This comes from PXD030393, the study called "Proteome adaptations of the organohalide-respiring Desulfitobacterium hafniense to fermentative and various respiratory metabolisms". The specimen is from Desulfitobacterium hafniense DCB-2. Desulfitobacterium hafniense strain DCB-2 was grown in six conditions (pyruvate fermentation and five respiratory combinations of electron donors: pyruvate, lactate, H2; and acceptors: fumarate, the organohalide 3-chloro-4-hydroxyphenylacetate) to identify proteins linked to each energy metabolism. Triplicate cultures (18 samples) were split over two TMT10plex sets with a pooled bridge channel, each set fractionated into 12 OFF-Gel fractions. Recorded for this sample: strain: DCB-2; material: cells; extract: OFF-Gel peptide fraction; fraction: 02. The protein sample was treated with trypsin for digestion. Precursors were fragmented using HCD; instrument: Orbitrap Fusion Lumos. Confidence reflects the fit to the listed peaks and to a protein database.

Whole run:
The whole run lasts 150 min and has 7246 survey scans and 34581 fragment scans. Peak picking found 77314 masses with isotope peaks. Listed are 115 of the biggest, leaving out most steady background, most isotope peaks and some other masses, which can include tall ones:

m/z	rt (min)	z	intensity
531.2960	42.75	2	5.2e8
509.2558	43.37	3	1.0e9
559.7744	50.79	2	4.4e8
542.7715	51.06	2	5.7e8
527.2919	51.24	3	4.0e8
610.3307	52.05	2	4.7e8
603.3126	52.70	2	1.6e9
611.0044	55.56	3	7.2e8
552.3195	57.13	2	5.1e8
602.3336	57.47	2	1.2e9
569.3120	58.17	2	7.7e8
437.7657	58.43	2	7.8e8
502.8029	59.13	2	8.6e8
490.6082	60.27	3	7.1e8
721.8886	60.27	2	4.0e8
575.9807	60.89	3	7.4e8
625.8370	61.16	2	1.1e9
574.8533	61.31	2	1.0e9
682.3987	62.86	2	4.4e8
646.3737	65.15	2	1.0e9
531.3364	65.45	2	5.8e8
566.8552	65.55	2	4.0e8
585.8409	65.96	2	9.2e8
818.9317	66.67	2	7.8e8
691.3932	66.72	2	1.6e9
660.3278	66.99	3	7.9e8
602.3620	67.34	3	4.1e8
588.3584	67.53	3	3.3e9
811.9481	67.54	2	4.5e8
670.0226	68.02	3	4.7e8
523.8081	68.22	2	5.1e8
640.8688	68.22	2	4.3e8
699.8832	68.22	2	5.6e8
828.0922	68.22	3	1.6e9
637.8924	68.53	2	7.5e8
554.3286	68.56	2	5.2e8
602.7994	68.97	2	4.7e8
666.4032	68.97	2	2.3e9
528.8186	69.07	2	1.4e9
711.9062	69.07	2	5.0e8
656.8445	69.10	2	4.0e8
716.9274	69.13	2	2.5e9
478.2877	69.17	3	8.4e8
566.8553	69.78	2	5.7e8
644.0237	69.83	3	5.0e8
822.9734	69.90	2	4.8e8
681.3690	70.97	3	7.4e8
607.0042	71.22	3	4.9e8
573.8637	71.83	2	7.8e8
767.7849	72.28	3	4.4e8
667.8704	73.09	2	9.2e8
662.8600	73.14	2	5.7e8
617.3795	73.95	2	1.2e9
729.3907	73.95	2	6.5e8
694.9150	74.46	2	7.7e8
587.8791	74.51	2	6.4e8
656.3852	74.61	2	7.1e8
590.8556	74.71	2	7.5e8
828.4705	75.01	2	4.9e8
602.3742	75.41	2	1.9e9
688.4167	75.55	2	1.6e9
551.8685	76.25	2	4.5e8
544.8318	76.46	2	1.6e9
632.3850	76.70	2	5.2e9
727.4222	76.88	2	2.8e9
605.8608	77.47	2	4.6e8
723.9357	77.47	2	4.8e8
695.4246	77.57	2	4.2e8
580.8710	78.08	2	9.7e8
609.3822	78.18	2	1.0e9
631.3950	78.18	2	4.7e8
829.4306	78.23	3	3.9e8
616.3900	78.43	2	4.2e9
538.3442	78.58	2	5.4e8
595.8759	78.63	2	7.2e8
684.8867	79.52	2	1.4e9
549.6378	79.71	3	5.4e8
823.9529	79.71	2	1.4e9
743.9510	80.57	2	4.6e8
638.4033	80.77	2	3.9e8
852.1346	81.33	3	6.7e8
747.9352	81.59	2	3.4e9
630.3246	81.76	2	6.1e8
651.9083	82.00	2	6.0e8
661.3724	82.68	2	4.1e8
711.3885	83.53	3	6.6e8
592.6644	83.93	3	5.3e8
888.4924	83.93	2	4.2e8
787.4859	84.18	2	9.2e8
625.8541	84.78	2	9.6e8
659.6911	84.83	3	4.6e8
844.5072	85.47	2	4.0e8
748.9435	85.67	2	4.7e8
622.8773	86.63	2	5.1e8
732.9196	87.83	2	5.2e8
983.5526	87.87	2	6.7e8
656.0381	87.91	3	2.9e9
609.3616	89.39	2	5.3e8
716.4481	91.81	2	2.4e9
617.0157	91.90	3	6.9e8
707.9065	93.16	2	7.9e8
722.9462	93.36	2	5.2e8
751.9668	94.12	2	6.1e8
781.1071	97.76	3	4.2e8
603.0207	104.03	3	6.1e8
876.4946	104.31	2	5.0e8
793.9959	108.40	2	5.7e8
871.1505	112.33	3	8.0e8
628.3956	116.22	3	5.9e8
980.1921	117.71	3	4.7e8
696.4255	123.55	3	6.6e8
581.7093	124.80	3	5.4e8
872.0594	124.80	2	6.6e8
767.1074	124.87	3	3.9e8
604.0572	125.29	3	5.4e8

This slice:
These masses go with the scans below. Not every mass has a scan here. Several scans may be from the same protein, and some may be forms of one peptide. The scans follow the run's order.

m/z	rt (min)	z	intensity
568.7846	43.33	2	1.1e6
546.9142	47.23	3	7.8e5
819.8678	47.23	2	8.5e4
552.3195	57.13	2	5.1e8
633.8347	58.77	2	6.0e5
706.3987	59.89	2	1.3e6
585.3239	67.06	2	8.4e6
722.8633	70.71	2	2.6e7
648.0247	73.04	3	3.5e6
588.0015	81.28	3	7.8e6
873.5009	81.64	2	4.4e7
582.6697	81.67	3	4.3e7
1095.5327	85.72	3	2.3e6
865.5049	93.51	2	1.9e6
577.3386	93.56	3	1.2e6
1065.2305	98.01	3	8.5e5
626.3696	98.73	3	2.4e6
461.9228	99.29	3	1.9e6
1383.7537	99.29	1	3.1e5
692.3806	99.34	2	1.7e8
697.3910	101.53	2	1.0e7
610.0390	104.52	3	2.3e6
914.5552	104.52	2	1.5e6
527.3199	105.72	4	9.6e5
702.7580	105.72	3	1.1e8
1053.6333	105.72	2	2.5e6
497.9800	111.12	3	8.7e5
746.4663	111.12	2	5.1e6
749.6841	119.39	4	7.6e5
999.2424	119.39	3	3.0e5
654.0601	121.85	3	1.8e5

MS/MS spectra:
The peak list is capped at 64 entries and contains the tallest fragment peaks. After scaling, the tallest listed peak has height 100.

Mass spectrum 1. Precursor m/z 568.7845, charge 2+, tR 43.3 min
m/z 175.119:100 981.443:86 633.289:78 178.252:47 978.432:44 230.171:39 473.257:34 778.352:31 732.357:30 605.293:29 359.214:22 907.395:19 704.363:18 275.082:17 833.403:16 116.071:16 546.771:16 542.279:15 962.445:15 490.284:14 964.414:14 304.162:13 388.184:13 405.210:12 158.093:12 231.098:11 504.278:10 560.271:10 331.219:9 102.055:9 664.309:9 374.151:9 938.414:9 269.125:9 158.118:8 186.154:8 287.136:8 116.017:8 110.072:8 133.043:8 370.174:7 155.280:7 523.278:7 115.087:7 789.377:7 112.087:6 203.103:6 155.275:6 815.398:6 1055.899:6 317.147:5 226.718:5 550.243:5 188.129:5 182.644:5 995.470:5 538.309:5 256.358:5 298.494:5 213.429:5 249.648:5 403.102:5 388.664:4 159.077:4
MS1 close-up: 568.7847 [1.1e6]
Peak labels: 102.055 is imm(E) | 112.087 is imm(R-NH3) | 133.043 is imm(C(cam)) | 158.093 is y1-NH3 | 175.119 is y1 | 203.103 is TE-CO internal | 230.171 is whole tag | 231.098 is TE internal | 275.082 is NC[Carbamidomethyl] internal | 287.136 is y2-NH3 | 304.162 is y2 | 331.219 is a1 | 359.214 is b1 | 374.151 is NC[Carbamidomethyl]V internal | 388.184 is y3-NH3 | 405.210 is y3 | 473.257 is b2 | 504.278 is y4 | 560.271 is prec-NH3++ | 605.293 is a3 | 633.289 is b3 | 664.309 is y5 | 704.363 is a4 | 732.357 is b4 | 778.352 is y6 | 815.398 is b5-H2O | 833.403 is b5 | 962.445 is b6
Matches: {"[TMT6plex]-ENC[Carbamidomethyl]VTER": "99%"}

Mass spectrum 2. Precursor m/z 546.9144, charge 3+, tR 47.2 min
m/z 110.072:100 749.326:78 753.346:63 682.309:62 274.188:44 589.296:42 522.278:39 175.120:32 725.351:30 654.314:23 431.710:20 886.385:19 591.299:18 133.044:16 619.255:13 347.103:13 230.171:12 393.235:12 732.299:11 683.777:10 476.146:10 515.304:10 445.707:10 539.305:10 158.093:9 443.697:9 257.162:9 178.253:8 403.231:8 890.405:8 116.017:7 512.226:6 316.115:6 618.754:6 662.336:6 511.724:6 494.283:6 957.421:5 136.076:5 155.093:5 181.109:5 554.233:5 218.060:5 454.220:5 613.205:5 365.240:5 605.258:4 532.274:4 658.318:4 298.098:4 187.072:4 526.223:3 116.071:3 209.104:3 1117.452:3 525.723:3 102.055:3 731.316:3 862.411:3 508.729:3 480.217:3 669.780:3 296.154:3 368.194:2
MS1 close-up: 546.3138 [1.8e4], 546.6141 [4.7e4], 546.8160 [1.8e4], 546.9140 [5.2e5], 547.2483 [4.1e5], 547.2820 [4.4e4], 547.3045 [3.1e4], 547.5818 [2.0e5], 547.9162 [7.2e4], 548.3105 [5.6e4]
Peak labels: 102.055 is imm(E) | 110.072 is imm(H) | 133.044 is imm(C(cam)) | 136.076 is imm(Y) | 158.093 is y1-NH3 | 175.120 is y1 | 181.109 is AH-CO internal | 187.072 is GE internal | 209.104 is AH internal | 218.060 is C[Carbamidomethyl]G internal | 230.171 is whole tag | 257.162 is y2-NH3 | 274.188 is y2 | 298.098 is HC[Carbamidomethyl] internal | 316.115 is GEE internal | 347.103 is C[Carbamidomethyl]GE internal | 365.240 is a1 | 393.235 is b1 | 403.231 is y3 | 443.697 is y7++ | 445.707 is b5++ | 476.146 is C[Carbamidomethyl]GEE internal | 494.283 is a2 | 522.278 is b2 | 525.723 is b6++ | 526.223 is b6++ M+1 | 532.274 is y4 | 554.233 is b7++ | 589.296 is y5 | 618.754 is b8++ | 654.314 is a3 | 682.309 is b3 | 725.351 is a4 | 731.316 is y6-H2O | 732.299 is y6-NH3 | 749.326 is y6 | 753.346 is b4 | 862.411 is a5 | 886.385 is y7 | 890.405 is b5 | 957.421 is y8 | 1117.452 is y9
Matches: {"[TMT6plex]-YEC[Carbamidomethyl]AHC[Carbamidomethyl]GEEVR": "99%"}

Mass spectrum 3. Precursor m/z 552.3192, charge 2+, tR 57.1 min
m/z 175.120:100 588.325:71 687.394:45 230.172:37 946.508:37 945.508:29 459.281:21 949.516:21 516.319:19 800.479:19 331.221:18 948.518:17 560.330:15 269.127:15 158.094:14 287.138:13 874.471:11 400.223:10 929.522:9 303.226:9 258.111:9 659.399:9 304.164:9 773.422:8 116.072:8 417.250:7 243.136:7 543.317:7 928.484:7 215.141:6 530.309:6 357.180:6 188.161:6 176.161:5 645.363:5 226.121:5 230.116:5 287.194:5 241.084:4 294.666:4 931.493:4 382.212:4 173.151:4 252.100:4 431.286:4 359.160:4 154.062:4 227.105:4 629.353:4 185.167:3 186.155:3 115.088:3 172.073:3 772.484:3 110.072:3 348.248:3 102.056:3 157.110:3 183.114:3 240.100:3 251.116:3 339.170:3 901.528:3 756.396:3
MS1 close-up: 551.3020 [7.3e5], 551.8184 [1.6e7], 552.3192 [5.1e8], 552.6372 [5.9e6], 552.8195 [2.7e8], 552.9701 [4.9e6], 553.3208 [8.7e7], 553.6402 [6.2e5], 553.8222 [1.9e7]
Peak labels: 102.056 is imm(E) | 157.110 is y1-H2O | 158.094 is y1-NH3 | 175.120 is y1 | 215.141 is LE-CO internal | 230.116 is QE-CO internal | 230.172 is whole tag | 240.100 is QE-H2O internal | 243.136 is LE internal | 258.111 is QE internal | 287.138 is y2-NH3 | 303.226 is a1 | 304.164 is y2 | 331.221 is b1 | 339.170 is QEV-H2O internal | 357.180 is QEV internal | 400.223 is y3-NH3 | 417.250 is y3 | 431.286 is a2 | 459.281 is b2 | 516.319 is y4 | 543.317 is prec-H2O++ | 560.330 is a3 | 588.325 is b3 | 645.363 is y5 | 659.399 is a4 | 687.394 is b4 | 756.396 is y6-NH3 | 772.484 is a5 | 773.422 is y6 | 800.479 is b5 | 901.528 is a6 | 929.522 is b6
Matches: {"[TMT6plex]-TQEVLER": "99%"}

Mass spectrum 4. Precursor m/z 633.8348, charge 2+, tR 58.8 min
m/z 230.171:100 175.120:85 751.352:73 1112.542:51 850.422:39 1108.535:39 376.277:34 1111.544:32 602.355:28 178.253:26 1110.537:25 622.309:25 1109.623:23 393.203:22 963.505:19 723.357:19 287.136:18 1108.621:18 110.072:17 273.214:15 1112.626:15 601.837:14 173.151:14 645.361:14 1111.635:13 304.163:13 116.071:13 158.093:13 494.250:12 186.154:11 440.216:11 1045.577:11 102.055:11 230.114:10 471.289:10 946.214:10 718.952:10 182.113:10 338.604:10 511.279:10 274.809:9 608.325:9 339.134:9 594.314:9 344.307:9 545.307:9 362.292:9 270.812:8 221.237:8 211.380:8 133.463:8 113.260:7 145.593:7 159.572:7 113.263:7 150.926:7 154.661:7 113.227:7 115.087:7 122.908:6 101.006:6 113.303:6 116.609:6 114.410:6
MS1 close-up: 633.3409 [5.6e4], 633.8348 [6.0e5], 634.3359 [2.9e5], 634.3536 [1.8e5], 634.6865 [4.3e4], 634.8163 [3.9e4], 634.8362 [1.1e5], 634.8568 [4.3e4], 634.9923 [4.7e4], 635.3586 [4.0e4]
Relative to scan 3, this peptide measures about 163.03 Da heavier. The peaks in common include that scan's y1, y2 and y5. Shifted by that mass: scan 3's b1 to 494.250 (b2 here), b2 to 622.309 (b3 here), b3 to 751.352 (b4 here), b4 to 850.422 (b5 here), b5 to 963.505 (b6 here).
Peak labels: 102.055 is imm(E) | 158.093 is y1-NH3 | 175.120 is y1 | 230.171 is whole tag | 287.136 is y2-NH3 | 304.163 is y2 | 393.203 is b1 | 494.250 is b2 | 594.314 is a3 | 622.309 is b3 | 645.361 is y5 | 723.357 is a4 | 751.352 is b4 | 850.422 is b5 | 963.505 is b6
Matches: {"[TMT6plex]-M[Dioxidation]TQEVLER": "90%"}

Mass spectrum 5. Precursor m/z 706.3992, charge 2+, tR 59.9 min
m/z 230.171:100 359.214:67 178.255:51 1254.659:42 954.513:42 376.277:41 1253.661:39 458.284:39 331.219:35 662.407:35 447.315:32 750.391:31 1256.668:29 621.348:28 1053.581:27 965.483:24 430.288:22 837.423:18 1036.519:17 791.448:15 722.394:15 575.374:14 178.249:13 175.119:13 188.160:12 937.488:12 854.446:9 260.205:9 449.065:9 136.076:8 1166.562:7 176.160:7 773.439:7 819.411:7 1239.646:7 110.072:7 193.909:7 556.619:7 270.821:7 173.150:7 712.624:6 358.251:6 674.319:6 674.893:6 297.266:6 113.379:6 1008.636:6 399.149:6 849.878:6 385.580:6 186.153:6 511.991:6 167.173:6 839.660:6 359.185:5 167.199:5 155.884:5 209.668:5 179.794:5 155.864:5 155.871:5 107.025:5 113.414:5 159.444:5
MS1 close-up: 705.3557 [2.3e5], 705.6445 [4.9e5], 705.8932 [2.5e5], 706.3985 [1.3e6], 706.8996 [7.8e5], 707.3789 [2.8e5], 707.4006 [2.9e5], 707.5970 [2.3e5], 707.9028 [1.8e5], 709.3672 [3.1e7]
Peak labels: 136.076 is imm(Y) | 230.171 is whole tag | 331.219 is a1 | 359.214 is b1 | 376.277 is y1 | 430.288 is a2 | 447.315 is y2 | 458.284 is b2 | 575.374 is y3 | 621.348 is b3 | 662.407 is y4 | 722.394 is a4 | 750.391 is b4 | 773.439 is y5-H2O | 791.448 is y5 | 819.411 is b5-H2O | 837.423 is b5 | 937.488 is y6-NH3 | 954.513 is y6 | 965.483 is b6 | 1036.519 is b7 | 1053.581 is y7
Matches: {"[TMT6plex]-EVYESQAK[TMT6plex]": "99%"}

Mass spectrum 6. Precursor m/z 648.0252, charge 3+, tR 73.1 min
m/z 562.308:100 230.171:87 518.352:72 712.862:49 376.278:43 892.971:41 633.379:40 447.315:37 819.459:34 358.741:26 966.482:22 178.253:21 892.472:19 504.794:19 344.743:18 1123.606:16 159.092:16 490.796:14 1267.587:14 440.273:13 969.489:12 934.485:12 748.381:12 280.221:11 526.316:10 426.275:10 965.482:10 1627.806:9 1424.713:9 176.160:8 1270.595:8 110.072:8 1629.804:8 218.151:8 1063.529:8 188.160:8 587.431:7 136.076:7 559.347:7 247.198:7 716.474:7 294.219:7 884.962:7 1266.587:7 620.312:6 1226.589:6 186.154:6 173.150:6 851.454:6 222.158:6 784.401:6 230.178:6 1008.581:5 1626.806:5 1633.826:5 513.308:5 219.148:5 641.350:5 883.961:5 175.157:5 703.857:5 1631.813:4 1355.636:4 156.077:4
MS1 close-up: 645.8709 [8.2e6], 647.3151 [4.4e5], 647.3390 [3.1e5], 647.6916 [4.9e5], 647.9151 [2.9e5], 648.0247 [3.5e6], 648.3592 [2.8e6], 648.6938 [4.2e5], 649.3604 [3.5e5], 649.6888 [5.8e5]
Peak labels: 136.076 is imm(Y) | 159.092 is imm(W) | 230.171 is whole tag | 294.219 is b1++ | 358.741 is b2++ | 376.278 is y1 | 440.273 is b3++ | 447.315 is y2 | 504.794 is b4++ | 518.352 is y3 | 562.308 is b5++ | 587.431 is b1 | 633.379 is y4 | 703.857 is b7-H2O++ | 712.862 is b7++ | 716.474 is b2 | 748.381 is b8++ | 819.459 is y5 | 934.485 is y6 | 1008.581 is b4 | 1063.529 is y7 | 1123.606 is b5 | 1226.589 is y8 | 1355.636 is y9 | 1424.713 is b7
Matches: {"[TMT6plex]-K[TMT6plex]EYEDWDAAK[TMT6plex]": "99%"}

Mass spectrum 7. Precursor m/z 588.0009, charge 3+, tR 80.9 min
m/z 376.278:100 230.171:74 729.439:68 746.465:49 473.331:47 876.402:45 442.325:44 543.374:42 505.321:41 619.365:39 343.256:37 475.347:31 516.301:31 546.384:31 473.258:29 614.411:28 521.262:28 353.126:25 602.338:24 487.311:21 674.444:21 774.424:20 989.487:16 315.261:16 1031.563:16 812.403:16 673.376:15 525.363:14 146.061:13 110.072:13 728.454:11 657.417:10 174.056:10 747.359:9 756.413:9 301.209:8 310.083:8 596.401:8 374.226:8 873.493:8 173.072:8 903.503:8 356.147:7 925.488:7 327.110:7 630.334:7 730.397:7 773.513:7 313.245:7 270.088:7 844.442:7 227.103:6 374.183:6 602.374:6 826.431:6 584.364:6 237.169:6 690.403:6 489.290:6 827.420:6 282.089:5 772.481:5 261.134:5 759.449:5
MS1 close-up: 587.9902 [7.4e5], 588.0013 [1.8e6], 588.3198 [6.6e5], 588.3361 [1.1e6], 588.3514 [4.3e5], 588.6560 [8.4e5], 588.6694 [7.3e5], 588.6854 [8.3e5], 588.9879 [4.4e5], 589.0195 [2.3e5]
Peak labels: 230.171 is whole tag | 356.147 is PEE internal | 376.278 is y1 | 475.347 is y2 | 521.262 is b2 | 546.384 is y3 | 657.417 is y4-NH3 | 674.444 is y4 | 747.359 is b4 | 773.513 is y5 | 876.402 is b5 | 989.487 is b6
Matches: {"[TMT6plex]-QM[Dioxidation]PEEIVQAVK[TMT6plex]": "90%"}

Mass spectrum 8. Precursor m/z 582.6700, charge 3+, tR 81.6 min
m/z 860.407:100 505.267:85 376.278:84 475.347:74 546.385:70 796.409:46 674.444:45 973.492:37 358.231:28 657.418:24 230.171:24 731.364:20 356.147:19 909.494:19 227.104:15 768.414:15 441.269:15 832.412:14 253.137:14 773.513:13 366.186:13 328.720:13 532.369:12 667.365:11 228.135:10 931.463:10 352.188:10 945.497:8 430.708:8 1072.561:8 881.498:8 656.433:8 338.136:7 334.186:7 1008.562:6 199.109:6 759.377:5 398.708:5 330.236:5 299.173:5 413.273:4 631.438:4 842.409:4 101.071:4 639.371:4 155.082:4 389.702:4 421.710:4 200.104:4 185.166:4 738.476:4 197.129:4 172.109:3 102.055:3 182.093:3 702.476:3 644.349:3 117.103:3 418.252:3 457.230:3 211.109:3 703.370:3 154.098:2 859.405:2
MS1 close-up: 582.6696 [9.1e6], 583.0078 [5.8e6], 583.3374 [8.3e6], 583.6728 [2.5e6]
Compared with scan 7, this peptide measures about 15.99 Da lighter. The peaks in common include that scan's y1, y2, y3, y4 and y5. Moved by the same mass: that scan's b2 to 505.267, b4 to 731.364, b5 to 860.407, b6 to 973.492.
Peak labels: 101.071 is imm(Q) | 102.055 is imm(E) | 172.109 is QA-CO internal | 199.109 is PE-CO internal | 200.104 is QA internal | 227.104 is PE internal | 228.135 is VQ internal | 230.171 is whole tag | 299.173 is VQA internal | 330.236 is a1 | 338.136 is PEE-H2O internal | 356.147 is PEE internal | 358.231 is b1 | 376.278 is y1 | 441.269 is b2-CH4SO | 475.347 is y2 | 505.267 is b2 | 546.385 is y3 | 656.433 is y4-H2O | 657.418 is y4-NH3 | 667.365 is b4-CH4SO | 674.444 is y4 | 703.370 is a4 | 731.364 is b4 | 773.513 is y5 | 796.409 is b5-CH4SO | 832.412 is a5 | 860.407 is b5 | 909.494 is b6-CH4SO | 945.497 is a6 | 973.492 is b6 | 1008.562 is b7-CH4SO | 1072.561 is b7
Matches: {"[TMT6plex]-QM[Oxidation]PEEIVQAVK[TMT6plex]": "99%"}

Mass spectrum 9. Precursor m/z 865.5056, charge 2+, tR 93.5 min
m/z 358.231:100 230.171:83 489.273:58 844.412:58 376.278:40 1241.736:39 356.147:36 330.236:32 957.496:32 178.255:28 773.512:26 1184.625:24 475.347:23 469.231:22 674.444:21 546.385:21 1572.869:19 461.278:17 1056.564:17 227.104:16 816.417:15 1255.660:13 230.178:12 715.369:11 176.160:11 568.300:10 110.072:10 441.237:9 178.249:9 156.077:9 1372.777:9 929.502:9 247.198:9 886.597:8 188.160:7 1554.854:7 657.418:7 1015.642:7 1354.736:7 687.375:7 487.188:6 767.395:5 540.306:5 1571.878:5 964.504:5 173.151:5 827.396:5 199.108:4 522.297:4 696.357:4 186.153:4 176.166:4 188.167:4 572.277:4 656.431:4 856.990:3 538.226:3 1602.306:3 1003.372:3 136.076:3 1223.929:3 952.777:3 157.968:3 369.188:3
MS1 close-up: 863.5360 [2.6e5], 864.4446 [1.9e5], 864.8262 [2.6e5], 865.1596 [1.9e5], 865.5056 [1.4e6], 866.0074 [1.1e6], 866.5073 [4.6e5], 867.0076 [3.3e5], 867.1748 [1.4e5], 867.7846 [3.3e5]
Against scan 8, the neutral mass is about 15.99 Da lighter. The peaks in common include scan 8's b1, y1, y2, y3, y4 and y5. Shifted by that mass: scan 8's b2 to 489.273, b4 to 715.369, b5 to 844.412, b6 to 957.496, b7 to 1056.564.
Peak labels: 199.108 is PE-CO internal | 227.104 is PE internal | 230.171 is whole tag | 330.236 is a1 | 356.147 is PEE internal | 358.231 is b1 | 376.278 is y1 | 461.278 is a2 | 469.231 is PEEI internal | 475.347 is y2 | 487.188 is MPEE internal | 489.273 is b2 | 546.385 is y3 | 568.300 is PEEIV internal | 656.431 is y4-H2O | 657.418 is y4-NH3 | 674.444 is y4 | 687.375 is a4 | 696.357 is PEEIVQ internal | 715.369 is b4 | 773.512 is y5 | 816.417 is a5 | 844.412 is b5 | 856.990 is prec-NH3++ | 886.597 is y6 | 929.502 is a6 | 957.496 is b6 | 1015.642 is y7 | 1056.564 is b7 | 1184.625 is b8 | 1241.736 is y9 | 1255.660 is b9 | 1354.736 is b10 | 1372.777 is y10
Matches: {"[TMT6plex]-QMPEEIVQAVK[TMT6plex]": "99%"}

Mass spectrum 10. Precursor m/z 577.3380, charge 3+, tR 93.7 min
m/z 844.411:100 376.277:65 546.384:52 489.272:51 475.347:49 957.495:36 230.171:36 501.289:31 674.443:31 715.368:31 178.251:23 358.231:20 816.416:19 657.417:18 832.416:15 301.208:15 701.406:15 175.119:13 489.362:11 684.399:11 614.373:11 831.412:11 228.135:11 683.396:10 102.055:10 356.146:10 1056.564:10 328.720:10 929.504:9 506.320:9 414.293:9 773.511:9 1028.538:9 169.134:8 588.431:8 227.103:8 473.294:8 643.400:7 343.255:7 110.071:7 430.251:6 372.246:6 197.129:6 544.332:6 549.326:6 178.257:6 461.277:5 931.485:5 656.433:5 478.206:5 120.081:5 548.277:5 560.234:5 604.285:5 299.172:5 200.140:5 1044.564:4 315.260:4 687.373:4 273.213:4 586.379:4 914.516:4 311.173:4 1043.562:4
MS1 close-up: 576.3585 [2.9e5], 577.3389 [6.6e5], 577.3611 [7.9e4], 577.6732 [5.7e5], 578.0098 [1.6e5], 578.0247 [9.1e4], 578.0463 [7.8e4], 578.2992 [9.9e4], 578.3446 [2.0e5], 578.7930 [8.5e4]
Same neutral mass as scan 9, at another charge and at about the same time. Recurring here: scan 9's b5, b6, b7, y1, y2, y3, y4 and y5.
Peak labels: 102.055 is imm(E) | 200.140 is VQ-CO internal | 227.103 is PE internal | 228.135 is VQ internal | 230.171 is whole tag | 299.172 is VQA internal | 356.146 is PEE internal | 358.231 is b1 | 376.277 is y1 | 461.277 is a2 | 475.347 is y2 | 489.272 is b2 | 546.384 is y3 | 656.433 is y4-H2O | 657.417 is y4-NH3 | 674.443 is y4 | 687.373 is a4 | 715.368 is b4 | 773.511 is y5 | 816.416 is a5 | 844.411 is b5 | 929.504 is a6 | 957.495 is b6 | 1056.564 is b7
Matches: {"[TMT6plex]-QMPEEIVQAVK[TMT6plex]": "99%"}

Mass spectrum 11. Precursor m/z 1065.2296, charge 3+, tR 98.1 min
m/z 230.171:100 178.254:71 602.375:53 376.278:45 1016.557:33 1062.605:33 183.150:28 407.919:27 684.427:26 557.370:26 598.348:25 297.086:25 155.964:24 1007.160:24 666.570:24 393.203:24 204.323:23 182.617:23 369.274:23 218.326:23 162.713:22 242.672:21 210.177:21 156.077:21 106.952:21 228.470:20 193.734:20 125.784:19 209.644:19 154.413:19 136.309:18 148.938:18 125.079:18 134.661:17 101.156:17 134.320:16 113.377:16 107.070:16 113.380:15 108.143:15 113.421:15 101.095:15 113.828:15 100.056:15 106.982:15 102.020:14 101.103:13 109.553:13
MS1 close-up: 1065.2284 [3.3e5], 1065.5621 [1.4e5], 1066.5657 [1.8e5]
Peak labels: no assignments
Matches: no peptide assigned

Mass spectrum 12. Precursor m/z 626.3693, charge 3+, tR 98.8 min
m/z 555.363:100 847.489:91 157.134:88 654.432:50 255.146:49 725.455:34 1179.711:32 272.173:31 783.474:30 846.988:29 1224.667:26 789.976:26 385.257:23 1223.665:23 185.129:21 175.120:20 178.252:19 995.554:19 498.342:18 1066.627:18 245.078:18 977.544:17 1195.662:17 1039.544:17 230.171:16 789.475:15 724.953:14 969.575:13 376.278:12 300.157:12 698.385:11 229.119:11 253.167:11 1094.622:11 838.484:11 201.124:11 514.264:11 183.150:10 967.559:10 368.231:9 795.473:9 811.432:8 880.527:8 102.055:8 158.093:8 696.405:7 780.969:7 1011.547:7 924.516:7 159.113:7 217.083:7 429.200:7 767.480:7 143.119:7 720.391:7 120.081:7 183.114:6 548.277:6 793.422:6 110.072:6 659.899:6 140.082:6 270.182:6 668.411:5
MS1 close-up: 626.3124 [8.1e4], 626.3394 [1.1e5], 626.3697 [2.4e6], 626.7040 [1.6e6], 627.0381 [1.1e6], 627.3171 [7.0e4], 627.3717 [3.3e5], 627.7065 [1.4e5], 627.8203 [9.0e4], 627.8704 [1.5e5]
Peak labels: 102.055 is imm(E) | 157.134 is a2 | 158.093 is y1-NH3 | 175.120 is y1 | 183.114 is IS-H2O internal | 185.129 is b2 | 201.124 is IS internal | 217.083 is DE-CO internal | 229.119 is LD internal | 245.078 is DE internal | 255.146 is y2-NH3 | 270.182 is VGI internal | 272.173 is y2 | 300.157 is b3 | 368.231 is y3-NH3 | 385.257 is y3 | 429.200 is b4 | 498.342 is y4 | 514.264 is DEIR internal | 555.363 is y5 | 654.432 is y6 | 659.899 is y12-NH3++ | 668.411 is y12++ | 698.385 is b6 | 724.953 is y13++ | 780.969 is y14-NH3++ | 783.474 is y7 | 789.475 is y14++ | 789.976 is y14++ M+1 | 846.988 is y15++ | 967.559 is a9 | 969.575 is y9 | 977.544 is b9-H2O | 995.554 is b9 | 1066.627 is a10 | 1094.622 is b10 | 1179.711 is y11 | 1223.665 is b11 | 1224.667 is b11 M+1
Matches: {"ALDEIRPISVEVGILPR": "99%"}

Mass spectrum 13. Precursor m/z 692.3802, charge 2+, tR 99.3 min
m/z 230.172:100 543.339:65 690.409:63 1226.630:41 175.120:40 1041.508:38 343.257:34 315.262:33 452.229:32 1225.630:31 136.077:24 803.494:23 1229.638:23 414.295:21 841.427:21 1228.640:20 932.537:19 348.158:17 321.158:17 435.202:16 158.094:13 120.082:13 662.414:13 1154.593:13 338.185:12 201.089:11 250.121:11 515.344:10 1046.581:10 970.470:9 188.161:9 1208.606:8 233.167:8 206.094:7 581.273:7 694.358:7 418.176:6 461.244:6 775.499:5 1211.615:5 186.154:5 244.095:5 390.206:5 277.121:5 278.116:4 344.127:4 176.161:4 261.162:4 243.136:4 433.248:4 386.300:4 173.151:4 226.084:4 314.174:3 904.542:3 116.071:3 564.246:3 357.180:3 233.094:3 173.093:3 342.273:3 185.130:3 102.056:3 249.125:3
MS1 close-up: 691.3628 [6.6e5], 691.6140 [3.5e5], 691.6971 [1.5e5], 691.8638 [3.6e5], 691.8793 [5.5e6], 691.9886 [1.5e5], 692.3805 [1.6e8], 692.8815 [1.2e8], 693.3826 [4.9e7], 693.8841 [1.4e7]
Peak labels: 102.056 is imm(E) | 120.082 is imm(F) | 136.077 is imm(Y) | 158.094 is y1-NH3 | 173.093 is AE-CO internal | 175.120 is y1 | 201.089 is AE internal | 226.084 is EN-H2O internal | 230.172 is whole tag | 233.167 is FI-CO internal | 243.136 is IE internal | 244.095 is EN internal | 249.125 is EF-CO internal | 250.121 is NY-CO internal | 261.162 is FI internal | 277.121 is EF internal | 278.116 is NY internal | 315.262 is a1 | 321.158 is y2-NH3 | 338.185 is y2 | 343.257 is b1 | 348.158 is AEF internal | 357.180 is IEN internal | 386.300 is a2 | 390.206 is EFI internal | 414.295 is b2 | 435.202 is y3-NH3 | 452.229 is y3 | 461.244 is AEFI internal | 515.344 is a3 | 543.339 is b3 | 564.246 is y4-NH3 | 581.273 is y4 | 662.414 is a4 | 690.409 is b4 | 694.358 is y5 | 775.499 is a5 | 803.494 is b5 | 841.427 is y6 | 904.542 is a6 | 932.537 is b6 | 970.470 is y7 | 1041.508 is y8 | 1046.581 is b7
Matches: {"[TMT6plex]-IAEFIENYR": "99%"}

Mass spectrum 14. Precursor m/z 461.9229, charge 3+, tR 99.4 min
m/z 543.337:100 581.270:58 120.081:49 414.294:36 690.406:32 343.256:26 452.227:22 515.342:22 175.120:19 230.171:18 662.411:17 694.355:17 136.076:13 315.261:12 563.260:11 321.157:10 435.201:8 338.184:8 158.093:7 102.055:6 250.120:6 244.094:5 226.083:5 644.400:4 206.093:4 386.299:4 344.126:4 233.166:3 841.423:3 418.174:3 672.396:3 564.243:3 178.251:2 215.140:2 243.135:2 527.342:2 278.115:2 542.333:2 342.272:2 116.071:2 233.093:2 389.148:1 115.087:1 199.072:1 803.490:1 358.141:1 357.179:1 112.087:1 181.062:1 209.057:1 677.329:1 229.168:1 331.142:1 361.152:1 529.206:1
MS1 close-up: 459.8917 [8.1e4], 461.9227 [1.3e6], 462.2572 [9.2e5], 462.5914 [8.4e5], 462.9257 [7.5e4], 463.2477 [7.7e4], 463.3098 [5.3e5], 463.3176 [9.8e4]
Same neutral mass as scan 13, in a different charge state and at about the same time. The peaks in common include scan 13's b4, b5, y1, y2, y3, y4, y5 and y6.
Peak labels: 102.055 is imm(E) | 112.087 is imm(R-NH3) | 120.081 is imm(F) | 136.076 is imm(Y) | 158.093 is y1-NH3 | 175.120 is y1 | 215.140 is IE-CO internal | 226.083 is EN-H2O internal | 230.171 is whole tag | 243.135 is IE internal | 244.094 is EN internal | 250.120 is NY-CO internal | 278.115 is NY internal | 315.261 is a1 | 321.157 is y2-NH3 | 338.184 is y2 | 343.256 is b1 | 357.179 is IEN internal | 386.299 is a2 | 414.294 is b2 | 435.201 is y3-NH3 | 452.227 is y3 | 515.342 is a3 | 543.337 is b3 | 563.260 is y4-H2O | 564.243 is y4-NH3 | 581.270 is y4 | 662.411 is a4 | 672.396 is b4-H2O | 677.329 is y5-NH3 | 690.406 is b4 | 694.355 is y5 | 803.490 is b5 | 841.423 is y6
Matches: {"[TMT6plex]-IAEFIENYR": "99%"}

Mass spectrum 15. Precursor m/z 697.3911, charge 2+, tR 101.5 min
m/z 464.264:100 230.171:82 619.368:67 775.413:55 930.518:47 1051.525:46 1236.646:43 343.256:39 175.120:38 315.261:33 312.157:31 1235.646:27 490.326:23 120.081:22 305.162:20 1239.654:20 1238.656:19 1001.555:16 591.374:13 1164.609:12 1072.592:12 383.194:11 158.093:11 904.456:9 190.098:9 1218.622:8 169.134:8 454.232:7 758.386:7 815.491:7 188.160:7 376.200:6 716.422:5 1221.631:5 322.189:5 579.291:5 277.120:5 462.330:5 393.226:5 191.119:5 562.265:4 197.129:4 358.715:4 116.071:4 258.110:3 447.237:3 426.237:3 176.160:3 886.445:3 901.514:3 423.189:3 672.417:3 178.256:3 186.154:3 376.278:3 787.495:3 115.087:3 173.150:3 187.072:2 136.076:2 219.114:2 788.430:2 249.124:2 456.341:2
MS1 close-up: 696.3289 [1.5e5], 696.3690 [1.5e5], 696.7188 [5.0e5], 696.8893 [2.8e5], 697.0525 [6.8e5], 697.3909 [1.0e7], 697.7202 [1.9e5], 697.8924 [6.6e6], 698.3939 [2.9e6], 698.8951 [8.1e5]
Peak labels: 120.081 is imm(F) | 158.093 is y1-NH3 | 169.134 is PV-CO internal | 175.120 is y1 | 187.072 is DA internal | 191.119 is AF-CO internal | 197.129 is PV internal | 219.114 is AF internal | 230.171 is whole tag | 249.124 is FE-CO internal | 258.110 is DAA internal | 277.120 is FE internal | 305.162 is y2-NH3 | 312.157 is PVD internal | 315.261 is a1 | 322.189 is y2 | 343.256 is b1 | 376.200 is y3-NH3 | 383.194 is PVDA internal | 393.226 is y3 | 447.237 is y4-NH3 | 454.232 is PVDAA internal | 462.330 is a2 | 464.264 is y4 | 490.326 is b2 | 562.265 is y5-NH3 | 579.291 is y5 | 591.374 is a3 | 619.368 is b3 | 716.422 is b4 | 758.386 is y7-NH3 | 775.413 is y7 | 787.495 is a5 | 815.491 is b5 | 886.445 is y8-H2O | 904.456 is y8 | 930.518 is b6 | 1001.555 is b7 | 1051.525 is y9 | 1072.592 is b8
Matches: {"[TMT6plex]-IFEPVDAAFR": "99%"}

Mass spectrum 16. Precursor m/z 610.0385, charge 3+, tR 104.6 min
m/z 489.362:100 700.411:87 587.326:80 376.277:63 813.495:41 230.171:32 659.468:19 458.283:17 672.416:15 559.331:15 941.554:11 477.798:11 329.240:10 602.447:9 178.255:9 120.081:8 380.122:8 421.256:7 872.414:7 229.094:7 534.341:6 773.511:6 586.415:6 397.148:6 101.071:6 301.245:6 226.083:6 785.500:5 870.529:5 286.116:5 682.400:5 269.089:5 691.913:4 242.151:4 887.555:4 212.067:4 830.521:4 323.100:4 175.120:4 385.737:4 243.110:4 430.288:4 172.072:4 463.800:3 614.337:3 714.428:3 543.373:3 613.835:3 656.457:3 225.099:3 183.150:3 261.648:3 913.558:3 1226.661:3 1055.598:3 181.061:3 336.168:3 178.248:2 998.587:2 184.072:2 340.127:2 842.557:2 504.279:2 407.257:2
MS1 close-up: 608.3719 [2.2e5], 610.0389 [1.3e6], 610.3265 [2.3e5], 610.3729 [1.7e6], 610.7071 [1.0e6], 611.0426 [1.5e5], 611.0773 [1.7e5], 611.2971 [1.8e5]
Peak labels: 101.071 is imm(Q) | 172.072 is NG internal | 229.094 is NN internal | 230.171 is whole tag | 242.151 is LQ internal | 243.110 is QN internal | 286.116 is NNG internal | 301.245 is a1 | 329.240 is b1 | 376.277 is y1 | 430.288 is a2 | 458.283 is b2 | 489.362 is y2 | 559.331 is a3 | 587.326 is b3 | 602.447 is y3 | 659.468 is y4 | 672.416 is a4 | 682.400 is b4-H2O | 700.411 is b4 | 773.511 is y5 | 785.500 is a5 | 813.495 is b5 | 870.529 is y6-NH3 | 887.555 is y6 | 913.558 is a6 | 941.554 is b6 | 998.587 is y7-NH3 | 1055.598 is b7 | 1226.661 is b9
Matches: {"[TMT6plex]-VEELLQNNGIIK[TMT6plex]": "99%"}

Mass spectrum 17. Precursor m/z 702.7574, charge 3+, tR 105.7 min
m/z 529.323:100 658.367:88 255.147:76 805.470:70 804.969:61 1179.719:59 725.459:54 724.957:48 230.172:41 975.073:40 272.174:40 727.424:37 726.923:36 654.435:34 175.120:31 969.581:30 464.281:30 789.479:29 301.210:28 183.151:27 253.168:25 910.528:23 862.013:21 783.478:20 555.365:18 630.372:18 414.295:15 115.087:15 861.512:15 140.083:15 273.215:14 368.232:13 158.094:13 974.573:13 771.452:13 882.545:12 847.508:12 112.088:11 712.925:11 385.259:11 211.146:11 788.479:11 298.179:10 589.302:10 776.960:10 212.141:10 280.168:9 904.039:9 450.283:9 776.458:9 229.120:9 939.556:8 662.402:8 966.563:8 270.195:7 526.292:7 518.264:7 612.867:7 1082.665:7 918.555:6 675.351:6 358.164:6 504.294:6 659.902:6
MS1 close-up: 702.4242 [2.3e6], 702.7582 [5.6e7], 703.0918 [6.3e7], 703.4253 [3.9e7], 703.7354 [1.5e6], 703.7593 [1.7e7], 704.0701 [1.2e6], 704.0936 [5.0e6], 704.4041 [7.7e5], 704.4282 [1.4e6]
Relative to scan 12, this peptide measures about 229.16 Da heavier. Recurring here: that scan's y3, y5, y6, y7, y9, y11, y13++ and y14++. Moved by the same mass: that scan's b2 to 414.295, b3 to 529.323, b4 to 658.367.
Peak labels: 112.088 is imm(R-NH3) | 158.094 is y1-NH3 | 175.120 is y1 | 183.151 is PI-CO internal | 211.146 is PI internal | 229.120 is LD internal | 230.172 is whole tag | 255.147 is y2-NH3 | 270.195 is IR internal | 272.174 is y2 | 273.215 is a1 | 280.168 is PIS-H2O internal | 298.179 is PIS internal | 301.210 is b1 | 358.164 is LDE internal | 368.232 is y3-NH3 | 385.259 is y3 | 414.295 is b2 | 464.281 is b6++ | 504.294 is b7-NH3++ | 526.292 is PISVE internal | 529.323 is b3 | 555.365 is y5 | 612.867 is b9++ | 630.372 is a4 | 654.435 is y6 | 658.367 is b4 | 659.902 is y12-NH3++ | 662.402 is b10++ | 724.957 is y13++ | 725.459 is y13++ M+1 | 726.923 is b11++ | 727.424 is b11++ M+1 | 771.452 is b5 | 776.458 is b12++ | 776.960 is b12++ M+1 | 783.478 is y7 | 789.479 is y14++ | 804.969 is b13++ | 805.470 is b13++ M+1 | 861.512 is b14++ | 862.013 is b14++ M+1 | 882.545 is y8 | 910.528 is b6-NH3 | 969.581 is y9 | 1082.665 is y10 | 1179.719 is y11
Matches: {"[TMT6plex]-ALDEIRPISVEVGILPR": "99%"}

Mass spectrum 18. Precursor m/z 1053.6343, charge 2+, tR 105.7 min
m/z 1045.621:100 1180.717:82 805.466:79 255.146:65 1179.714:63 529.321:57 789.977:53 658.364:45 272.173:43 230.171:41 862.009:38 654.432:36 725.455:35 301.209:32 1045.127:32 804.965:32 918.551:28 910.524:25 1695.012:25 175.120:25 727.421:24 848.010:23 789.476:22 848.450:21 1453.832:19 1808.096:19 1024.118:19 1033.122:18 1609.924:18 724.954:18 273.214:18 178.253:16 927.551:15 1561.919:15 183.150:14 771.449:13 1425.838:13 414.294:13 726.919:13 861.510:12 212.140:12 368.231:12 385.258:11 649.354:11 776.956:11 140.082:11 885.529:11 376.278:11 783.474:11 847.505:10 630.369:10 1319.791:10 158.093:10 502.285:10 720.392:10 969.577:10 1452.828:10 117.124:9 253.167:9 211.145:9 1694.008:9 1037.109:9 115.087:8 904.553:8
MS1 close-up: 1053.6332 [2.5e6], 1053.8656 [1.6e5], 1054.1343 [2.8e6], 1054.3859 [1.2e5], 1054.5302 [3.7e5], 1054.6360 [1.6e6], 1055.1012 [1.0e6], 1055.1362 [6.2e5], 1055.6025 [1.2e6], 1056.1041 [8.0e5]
The same neutral mass as scan 17, in a different charge state and at about the same time. Shared peaks include that scan's y2, y3, y6, y7, y9, y11, y13++ and y14++.
Peak labels: 158.093 is y1-NH3 | 175.120 is y1 | 183.150 is PI-CO internal | 211.145 is PI internal | 230.171 is whole tag | 255.146 is y2-NH3 | 272.173 is y2 | 273.214 is a1 | 301.209 is b1 | 368.231 is y3-NH3 | 385.258 is y3 | 414.294 is b2 | 529.321 is b3 | 630.369 is a4 | 654.432 is y6 | 658.364 is b4 | 724.954 is y13++ | 726.919 is b11++ | 771.449 is b5 | 783.474 is y7 | 789.476 is y14++ | 804.965 is b13++ | 861.510 is b14++ | 910.524 is b6-NH3 | 927.551 is b6 | 969.577 is y9 | 1045.127 is prec-NH3++ | 1179.714 is y11 | 1180.717 is y11 M+1 | 1452.828 is b11
Matches: {"[TMT6plex]-ALDEIRPISVEVGILPR": "99%"}

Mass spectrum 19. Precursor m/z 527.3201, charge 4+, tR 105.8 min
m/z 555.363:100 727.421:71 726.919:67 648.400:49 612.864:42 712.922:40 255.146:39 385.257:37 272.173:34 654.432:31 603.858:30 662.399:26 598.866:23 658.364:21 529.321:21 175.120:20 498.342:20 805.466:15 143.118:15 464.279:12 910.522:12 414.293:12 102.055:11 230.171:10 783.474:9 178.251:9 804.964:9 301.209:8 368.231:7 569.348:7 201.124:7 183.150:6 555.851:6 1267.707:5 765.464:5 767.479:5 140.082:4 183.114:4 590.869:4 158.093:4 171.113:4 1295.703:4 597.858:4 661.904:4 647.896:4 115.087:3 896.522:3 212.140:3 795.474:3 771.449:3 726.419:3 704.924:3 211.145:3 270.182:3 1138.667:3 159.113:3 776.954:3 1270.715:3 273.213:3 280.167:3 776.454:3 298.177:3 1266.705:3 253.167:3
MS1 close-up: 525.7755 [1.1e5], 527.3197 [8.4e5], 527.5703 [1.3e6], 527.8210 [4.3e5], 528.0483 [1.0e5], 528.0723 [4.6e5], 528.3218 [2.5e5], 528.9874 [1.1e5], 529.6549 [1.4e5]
Same neutral mass as scan 17, at another charge and at about the same time. Shared peaks include that scan's b12++, b13++, y1, y2, y3, y5, y6 and y7.
Peak labels: 102.055 is imm(E) | 143.118 is GI-CO internal | 158.093 is y1-NH3 | 171.113 is GI internal | 175.120 is y1 | 183.114 is IS-H2O internal | 183.150 is PI-CO internal | 201.124 is IS internal | 211.145 is PI internal | 230.171 is whole tag | 255.146 is y2-NH3 | 270.182 is VGI internal | 272.173 is y2 | 273.213 is a1 | 280.167 is PIS-H2O internal | 298.177 is PIS internal | 301.209 is b1 | 368.231 is y3-NH3 | 385.257 is y3 | 414.293 is b2 | 464.279 is b6++ | 498.342 is y4 | 529.321 is b3 | 555.363 is y5 | 569.348 is b8++ | 603.858 is b9-H2O++ | 612.864 is b9++ | 654.432 is y6 | 658.364 is b4 | 662.399 is b10++ | 726.919 is b11++ | 727.421 is b11++ M+1 | 765.464 is y7-H2O | 771.449 is b5 | 776.454 is b12++ | 776.954 is b12++ M+1 | 783.474 is y7 | 804.964 is b13++ | 805.466 is b13++ M+1 | 910.522 is b6-NH3
Matches: {"[TMT6plex]-ALDEIRPISVEVGILPR": "99%"}

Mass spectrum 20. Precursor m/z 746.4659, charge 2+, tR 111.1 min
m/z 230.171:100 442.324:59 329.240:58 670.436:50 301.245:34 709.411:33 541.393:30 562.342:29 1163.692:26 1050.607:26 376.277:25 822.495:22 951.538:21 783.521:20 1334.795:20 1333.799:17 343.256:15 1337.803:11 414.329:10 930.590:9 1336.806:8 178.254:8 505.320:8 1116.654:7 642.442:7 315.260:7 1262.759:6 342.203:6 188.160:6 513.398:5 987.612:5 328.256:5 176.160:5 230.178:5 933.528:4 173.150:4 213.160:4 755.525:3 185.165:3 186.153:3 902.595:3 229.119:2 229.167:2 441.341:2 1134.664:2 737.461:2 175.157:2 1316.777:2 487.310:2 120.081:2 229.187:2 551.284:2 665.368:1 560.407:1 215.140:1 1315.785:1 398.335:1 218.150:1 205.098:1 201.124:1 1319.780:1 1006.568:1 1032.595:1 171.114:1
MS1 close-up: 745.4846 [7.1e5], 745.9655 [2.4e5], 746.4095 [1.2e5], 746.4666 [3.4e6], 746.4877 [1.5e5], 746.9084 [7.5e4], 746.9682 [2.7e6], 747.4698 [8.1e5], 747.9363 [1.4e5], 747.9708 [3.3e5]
Peak labels: 120.081 is imm(F) | 185.165 is IV-CO internal | 201.124 is VE-CO internal | 205.098 is FG internal | 213.160 is IV internal | 229.119 is VE internal | 230.171 is whole tag | 301.245 is a1 | 329.240 is b1 | 342.203 is IVE internal | 376.277 is y1 | 414.329 is a2 | 442.324 is b2 | 487.310 is y2-H2O | 505.320 is y2 | 513.398 is a3 | 541.393 is b3 | 562.342 is y3 | 642.442 is a4 | 670.436 is b4 | 709.411 is y4 | 737.461 is prec-H2O++ | 755.525 is a5 | 783.521 is b5 | 822.495 is y5 | 902.595 is a6 | 930.590 is b6 | 933.528 is y6-H2O | 951.538 is y6 | 987.612 is b7 | 1032.595 is y7-H2O | 1050.607 is y7 | 1116.654 is b8 | 1163.692 is y8
Matches: {"[TMT6plex]-VIVEIFGEK[TMT6plex]": "99%"}

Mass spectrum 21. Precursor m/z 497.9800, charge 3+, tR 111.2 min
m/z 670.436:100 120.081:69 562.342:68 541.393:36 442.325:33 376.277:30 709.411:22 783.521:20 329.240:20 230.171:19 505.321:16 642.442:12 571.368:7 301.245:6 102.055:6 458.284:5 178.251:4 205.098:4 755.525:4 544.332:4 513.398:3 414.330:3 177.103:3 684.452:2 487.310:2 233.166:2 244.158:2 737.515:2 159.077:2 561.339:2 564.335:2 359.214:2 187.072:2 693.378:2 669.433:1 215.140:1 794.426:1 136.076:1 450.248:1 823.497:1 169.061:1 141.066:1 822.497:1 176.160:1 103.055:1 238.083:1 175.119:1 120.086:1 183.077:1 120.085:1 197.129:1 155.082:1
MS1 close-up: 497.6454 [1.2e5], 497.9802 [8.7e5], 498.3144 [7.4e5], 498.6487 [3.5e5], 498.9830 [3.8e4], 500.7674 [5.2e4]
Same neutral mass as scan 20, at another charge and at about the same time. Recurring here: scan 20's b3, b4, b5, y1, y2, y3, y4 and y5.
Peak labels: 102.055 is imm(E) | 120.081 is imm(F) | 159.077 is GE-CO internal | 169.061 is GE-H2O internal | 177.103 is FG-CO internal | 187.072 is GE internal | 205.098 is FG internal | 230.171 is whole tag | 244.158 is y2-H2O++ | 301.245 is a1 | 329.240 is b1 | 376.277 is y1 | 414.330 is a2 | 442.325 is b2 | 487.310 is y2-H2O | 505.321 is y2 | 513.398 is a3 | 541.393 is b3 | 544.332 is y3-H2O | 562.342 is y3 | 642.442 is a4 | 670.436 is b4 | 709.411 is y4 | 755.525 is a5 | 783.521 is b5 | 822.497 is y5 | 823.497 is y5 M+1
Matches: {"[TMT6plex]-VIVEIFGEK[TMT6plex]": "99%"}

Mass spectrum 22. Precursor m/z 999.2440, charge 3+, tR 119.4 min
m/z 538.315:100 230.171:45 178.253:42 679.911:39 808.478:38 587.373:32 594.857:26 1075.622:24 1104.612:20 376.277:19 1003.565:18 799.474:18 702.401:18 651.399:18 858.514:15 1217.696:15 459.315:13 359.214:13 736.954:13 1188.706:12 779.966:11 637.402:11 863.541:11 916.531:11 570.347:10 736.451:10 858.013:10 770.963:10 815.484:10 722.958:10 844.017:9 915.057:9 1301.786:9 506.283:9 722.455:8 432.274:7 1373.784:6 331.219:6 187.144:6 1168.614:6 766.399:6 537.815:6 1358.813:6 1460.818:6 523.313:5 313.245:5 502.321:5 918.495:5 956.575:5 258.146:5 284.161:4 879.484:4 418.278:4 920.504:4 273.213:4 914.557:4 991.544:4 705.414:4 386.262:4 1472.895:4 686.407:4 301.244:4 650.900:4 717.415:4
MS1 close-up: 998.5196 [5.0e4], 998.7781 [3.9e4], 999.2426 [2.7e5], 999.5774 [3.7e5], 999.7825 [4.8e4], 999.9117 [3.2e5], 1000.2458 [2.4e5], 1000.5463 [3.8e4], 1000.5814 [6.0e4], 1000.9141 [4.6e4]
Peak labels: 230.171 is whole tag | 258.146 is GLS internal | 331.219 is a1 | 359.214 is b1 | 376.277 is y1 | 432.274 is b3++ | 459.315 is y2-CH4SO | 506.283 is b2 | 523.313 is y2 | 538.315 is b5++ | 570.347 is K[TMT6plex]PD internal | 587.373 is y3-CH4SO | 594.857 is b6++ | 651.399 is b7++ | 679.911 is b8++ | 702.401 is y4-CH4SO | 717.415 is FK[TMT6plex]PD internal | 736.451 is b9++ | 736.954 is b9++ M+1 | 766.399 is y4 | 770.963 is b10-H2O++ | 779.966 is b10++ | 799.474 is b11-H2O++ | 808.478 is b11++ | 815.484 is y5-CH4SO | 858.013 is b12++ | 858.514 is b12++ M+1 | 863.541 is b3 | 879.484 is y5 | 914.557 is b13++ | 916.531 is y6-CH4SO | 956.575 is b14-NH3++ | 1003.565 is y7-CH4SO | 1075.622 is b5 | 1104.612 is y8-CH4SO | 1168.614 is y8 | 1188.706 is b6 | 1217.696 is y9-CH4SO | 1301.786 is b7 | 1358.813 is b8 | 1373.784 is y11-CH4SO | 1460.818 is y12-CH4SO
Matches: {"[TMT6plex]-EFK[TMT6plex]PDIIGLSGVLTSTIDQM[Oxidation]K[TMT6plex]": "99%"}

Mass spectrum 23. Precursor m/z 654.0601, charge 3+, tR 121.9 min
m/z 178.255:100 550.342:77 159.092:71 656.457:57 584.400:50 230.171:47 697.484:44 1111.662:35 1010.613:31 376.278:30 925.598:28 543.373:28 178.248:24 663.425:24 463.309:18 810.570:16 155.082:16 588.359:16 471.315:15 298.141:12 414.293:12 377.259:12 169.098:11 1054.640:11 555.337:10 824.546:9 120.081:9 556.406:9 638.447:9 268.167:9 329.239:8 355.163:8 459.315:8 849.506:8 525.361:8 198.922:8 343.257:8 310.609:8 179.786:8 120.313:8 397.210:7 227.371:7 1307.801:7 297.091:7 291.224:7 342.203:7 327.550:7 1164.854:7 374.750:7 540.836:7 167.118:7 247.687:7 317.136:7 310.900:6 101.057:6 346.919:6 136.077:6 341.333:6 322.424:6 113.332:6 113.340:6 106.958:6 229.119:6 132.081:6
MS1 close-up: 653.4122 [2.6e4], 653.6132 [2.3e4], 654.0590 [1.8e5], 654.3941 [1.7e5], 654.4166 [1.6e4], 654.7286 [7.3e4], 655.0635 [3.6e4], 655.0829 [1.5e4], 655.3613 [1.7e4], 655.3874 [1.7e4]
Peak labels: 159.092 is imm(W) | 229.119 is LD internal | 230.171 is whole tag | 342.203 is LLD internal | 343.257 is b1 | 376.278 is y1 | 414.293 is b2 | 463.309 is y2 | 471.315 is b3 | 550.342 is y3 | 556.406 is a4 | 584.400 is b4 | 663.425 is y4 | 697.484 is b5 | 810.570 is b6 | 849.506 is y5 | 925.598 is b7 | 1054.640 is b8 | 1111.662 is b9
Matches: {"[TMT6plex]-IAGLLLDEGWISSK[TMT6plex]": "99%"}

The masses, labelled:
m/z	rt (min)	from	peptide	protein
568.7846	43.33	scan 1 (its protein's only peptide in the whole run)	[TMT6plex]-ENC[Carbamidomethyl]VTER	Type I phosphodiesterase/nucleotide pyrophosphatase (B8FV37) (rests on one peptide)
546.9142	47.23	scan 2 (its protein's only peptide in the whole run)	[TMT6plex]-YEC[Carbamidomethyl]AHC[Carbamidomethyl]GEEVR	Uncharacterized protein (B8FV48) (rests on one peptide)
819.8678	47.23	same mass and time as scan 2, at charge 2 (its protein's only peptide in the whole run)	[TMT6plex]-YEC[Carbamidomethyl]AHC[Carbamidomethyl]GEEVR	Uncharacterized protein (B8FV48) (rests on one peptide)
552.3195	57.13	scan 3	[TMT6plex]-TQEVLER	pnp
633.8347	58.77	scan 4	[TMT6plex]-M[Dioxidation]TQEVLER	pnp
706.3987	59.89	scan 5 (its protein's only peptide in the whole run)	[TMT6plex]-EVYESQAK[TMT6plex]	ABC transporter related (B8FSR5) (rests on one peptide)
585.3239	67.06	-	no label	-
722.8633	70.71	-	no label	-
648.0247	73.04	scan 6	[TMT6plex]-K[TMT6plex]EYEDWDAAK[TMT6plex]	Hydrogenase expression/formation protein HypD (B8FQW4)
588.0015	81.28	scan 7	[TMT6plex]-QM[Dioxidation]PEEIVQAVK[TMT6plex]	pnp
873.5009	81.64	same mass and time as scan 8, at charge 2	[TMT6plex]-QM[Oxidation]PEEIVQAVK[TMT6plex]	pnp
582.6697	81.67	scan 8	[TMT6plex]-QM[Oxidation]PEEIVQAVK[TMT6plex]	pnp
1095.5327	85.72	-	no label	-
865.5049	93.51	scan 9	[TMT6plex]-QMPEEIVQAVK[TMT6plex]	pnp
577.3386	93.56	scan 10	[TMT6plex]-QMPEEIVQAVK[TMT6plex]	pnp
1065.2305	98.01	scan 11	no label	-
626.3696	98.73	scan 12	ALDEIRPISVEVGILPR	pnp
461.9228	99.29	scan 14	[TMT6plex]-IAEFIENYR	pnp
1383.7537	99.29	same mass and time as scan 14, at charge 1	[TMT6plex]-IAEFIENYR	pnp
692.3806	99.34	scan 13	[TMT6plex]-IAEFIENYR	pnp
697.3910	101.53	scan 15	[TMT6plex]-IFEPVDAAFR	Hydrogenase expression/formation protein HypD (B8FQW4)
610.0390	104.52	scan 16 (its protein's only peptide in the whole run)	[TMT6plex]-VEELLQNNGIIK[TMT6plex]	DNA-3-methyladenine glycosylase I (B8FR58) (rests on one peptide)
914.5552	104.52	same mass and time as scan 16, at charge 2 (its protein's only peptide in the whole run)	[TMT6plex]-VEELLQNNGIIK[TMT6plex]	DNA-3-methyladenine glycosylase I (B8FR58) (rests on one peptide)
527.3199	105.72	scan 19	[TMT6plex]-ALDEIRPISVEVGILPR	pnp
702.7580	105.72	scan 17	[TMT6plex]-ALDEIRPISVEVGILPR	pnp
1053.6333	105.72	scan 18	[TMT6plex]-ALDEIRPISVEVGILPR	pnp
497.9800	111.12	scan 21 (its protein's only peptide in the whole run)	[TMT6plex]-VIVEIFGEK[TMT6plex]	Cell division protein ZapA (B8G0M0) (rests on one peptide)
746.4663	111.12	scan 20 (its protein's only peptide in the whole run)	[TMT6plex]-VIVEIFGEK[TMT6plex]	Cell division protein ZapA (B8G0M0) (rests on one peptide)
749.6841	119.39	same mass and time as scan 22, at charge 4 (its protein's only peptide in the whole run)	[TMT6plex]-EFK[TMT6plex]PDIIGLSGVLTSTIDQM[Oxidation]K[TMT6plex]	Cobalamin B12-binding domain protein (B8FSA9) (rests on one peptide)
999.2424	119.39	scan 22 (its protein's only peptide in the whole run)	[TMT6plex]-EFK[TMT6plex]PDIIGLSGVLTSTIDQM[Oxidation]K[TMT6plex]	Cobalamin B12-binding domain protein (B8FSA9) (rests on one peptide)
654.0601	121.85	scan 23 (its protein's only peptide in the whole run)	[TMT6plex]-IAGLLLDEGWISSK[TMT6plex]	Uncharacterized protein (B8FW32) (rests on one peptide)

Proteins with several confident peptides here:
- Scans 3, 4, 7, 8, 9, 10, 12, 13, 14, 17, 18 and 19: 5 peptides of Polyribonucleotide nucleotidyltransferase (pnp, B8FR00). These scans cover residues 1-8, 216-224, 243-253 and 325-341 of its 723 residues.
- Scans 6 and 15: 2 peptides of Hydrogenase expression/formation protein HypD (Dhaf_3634, B8FQW4). These scans cover residues 269-278 and 292-301 of its 367 residues.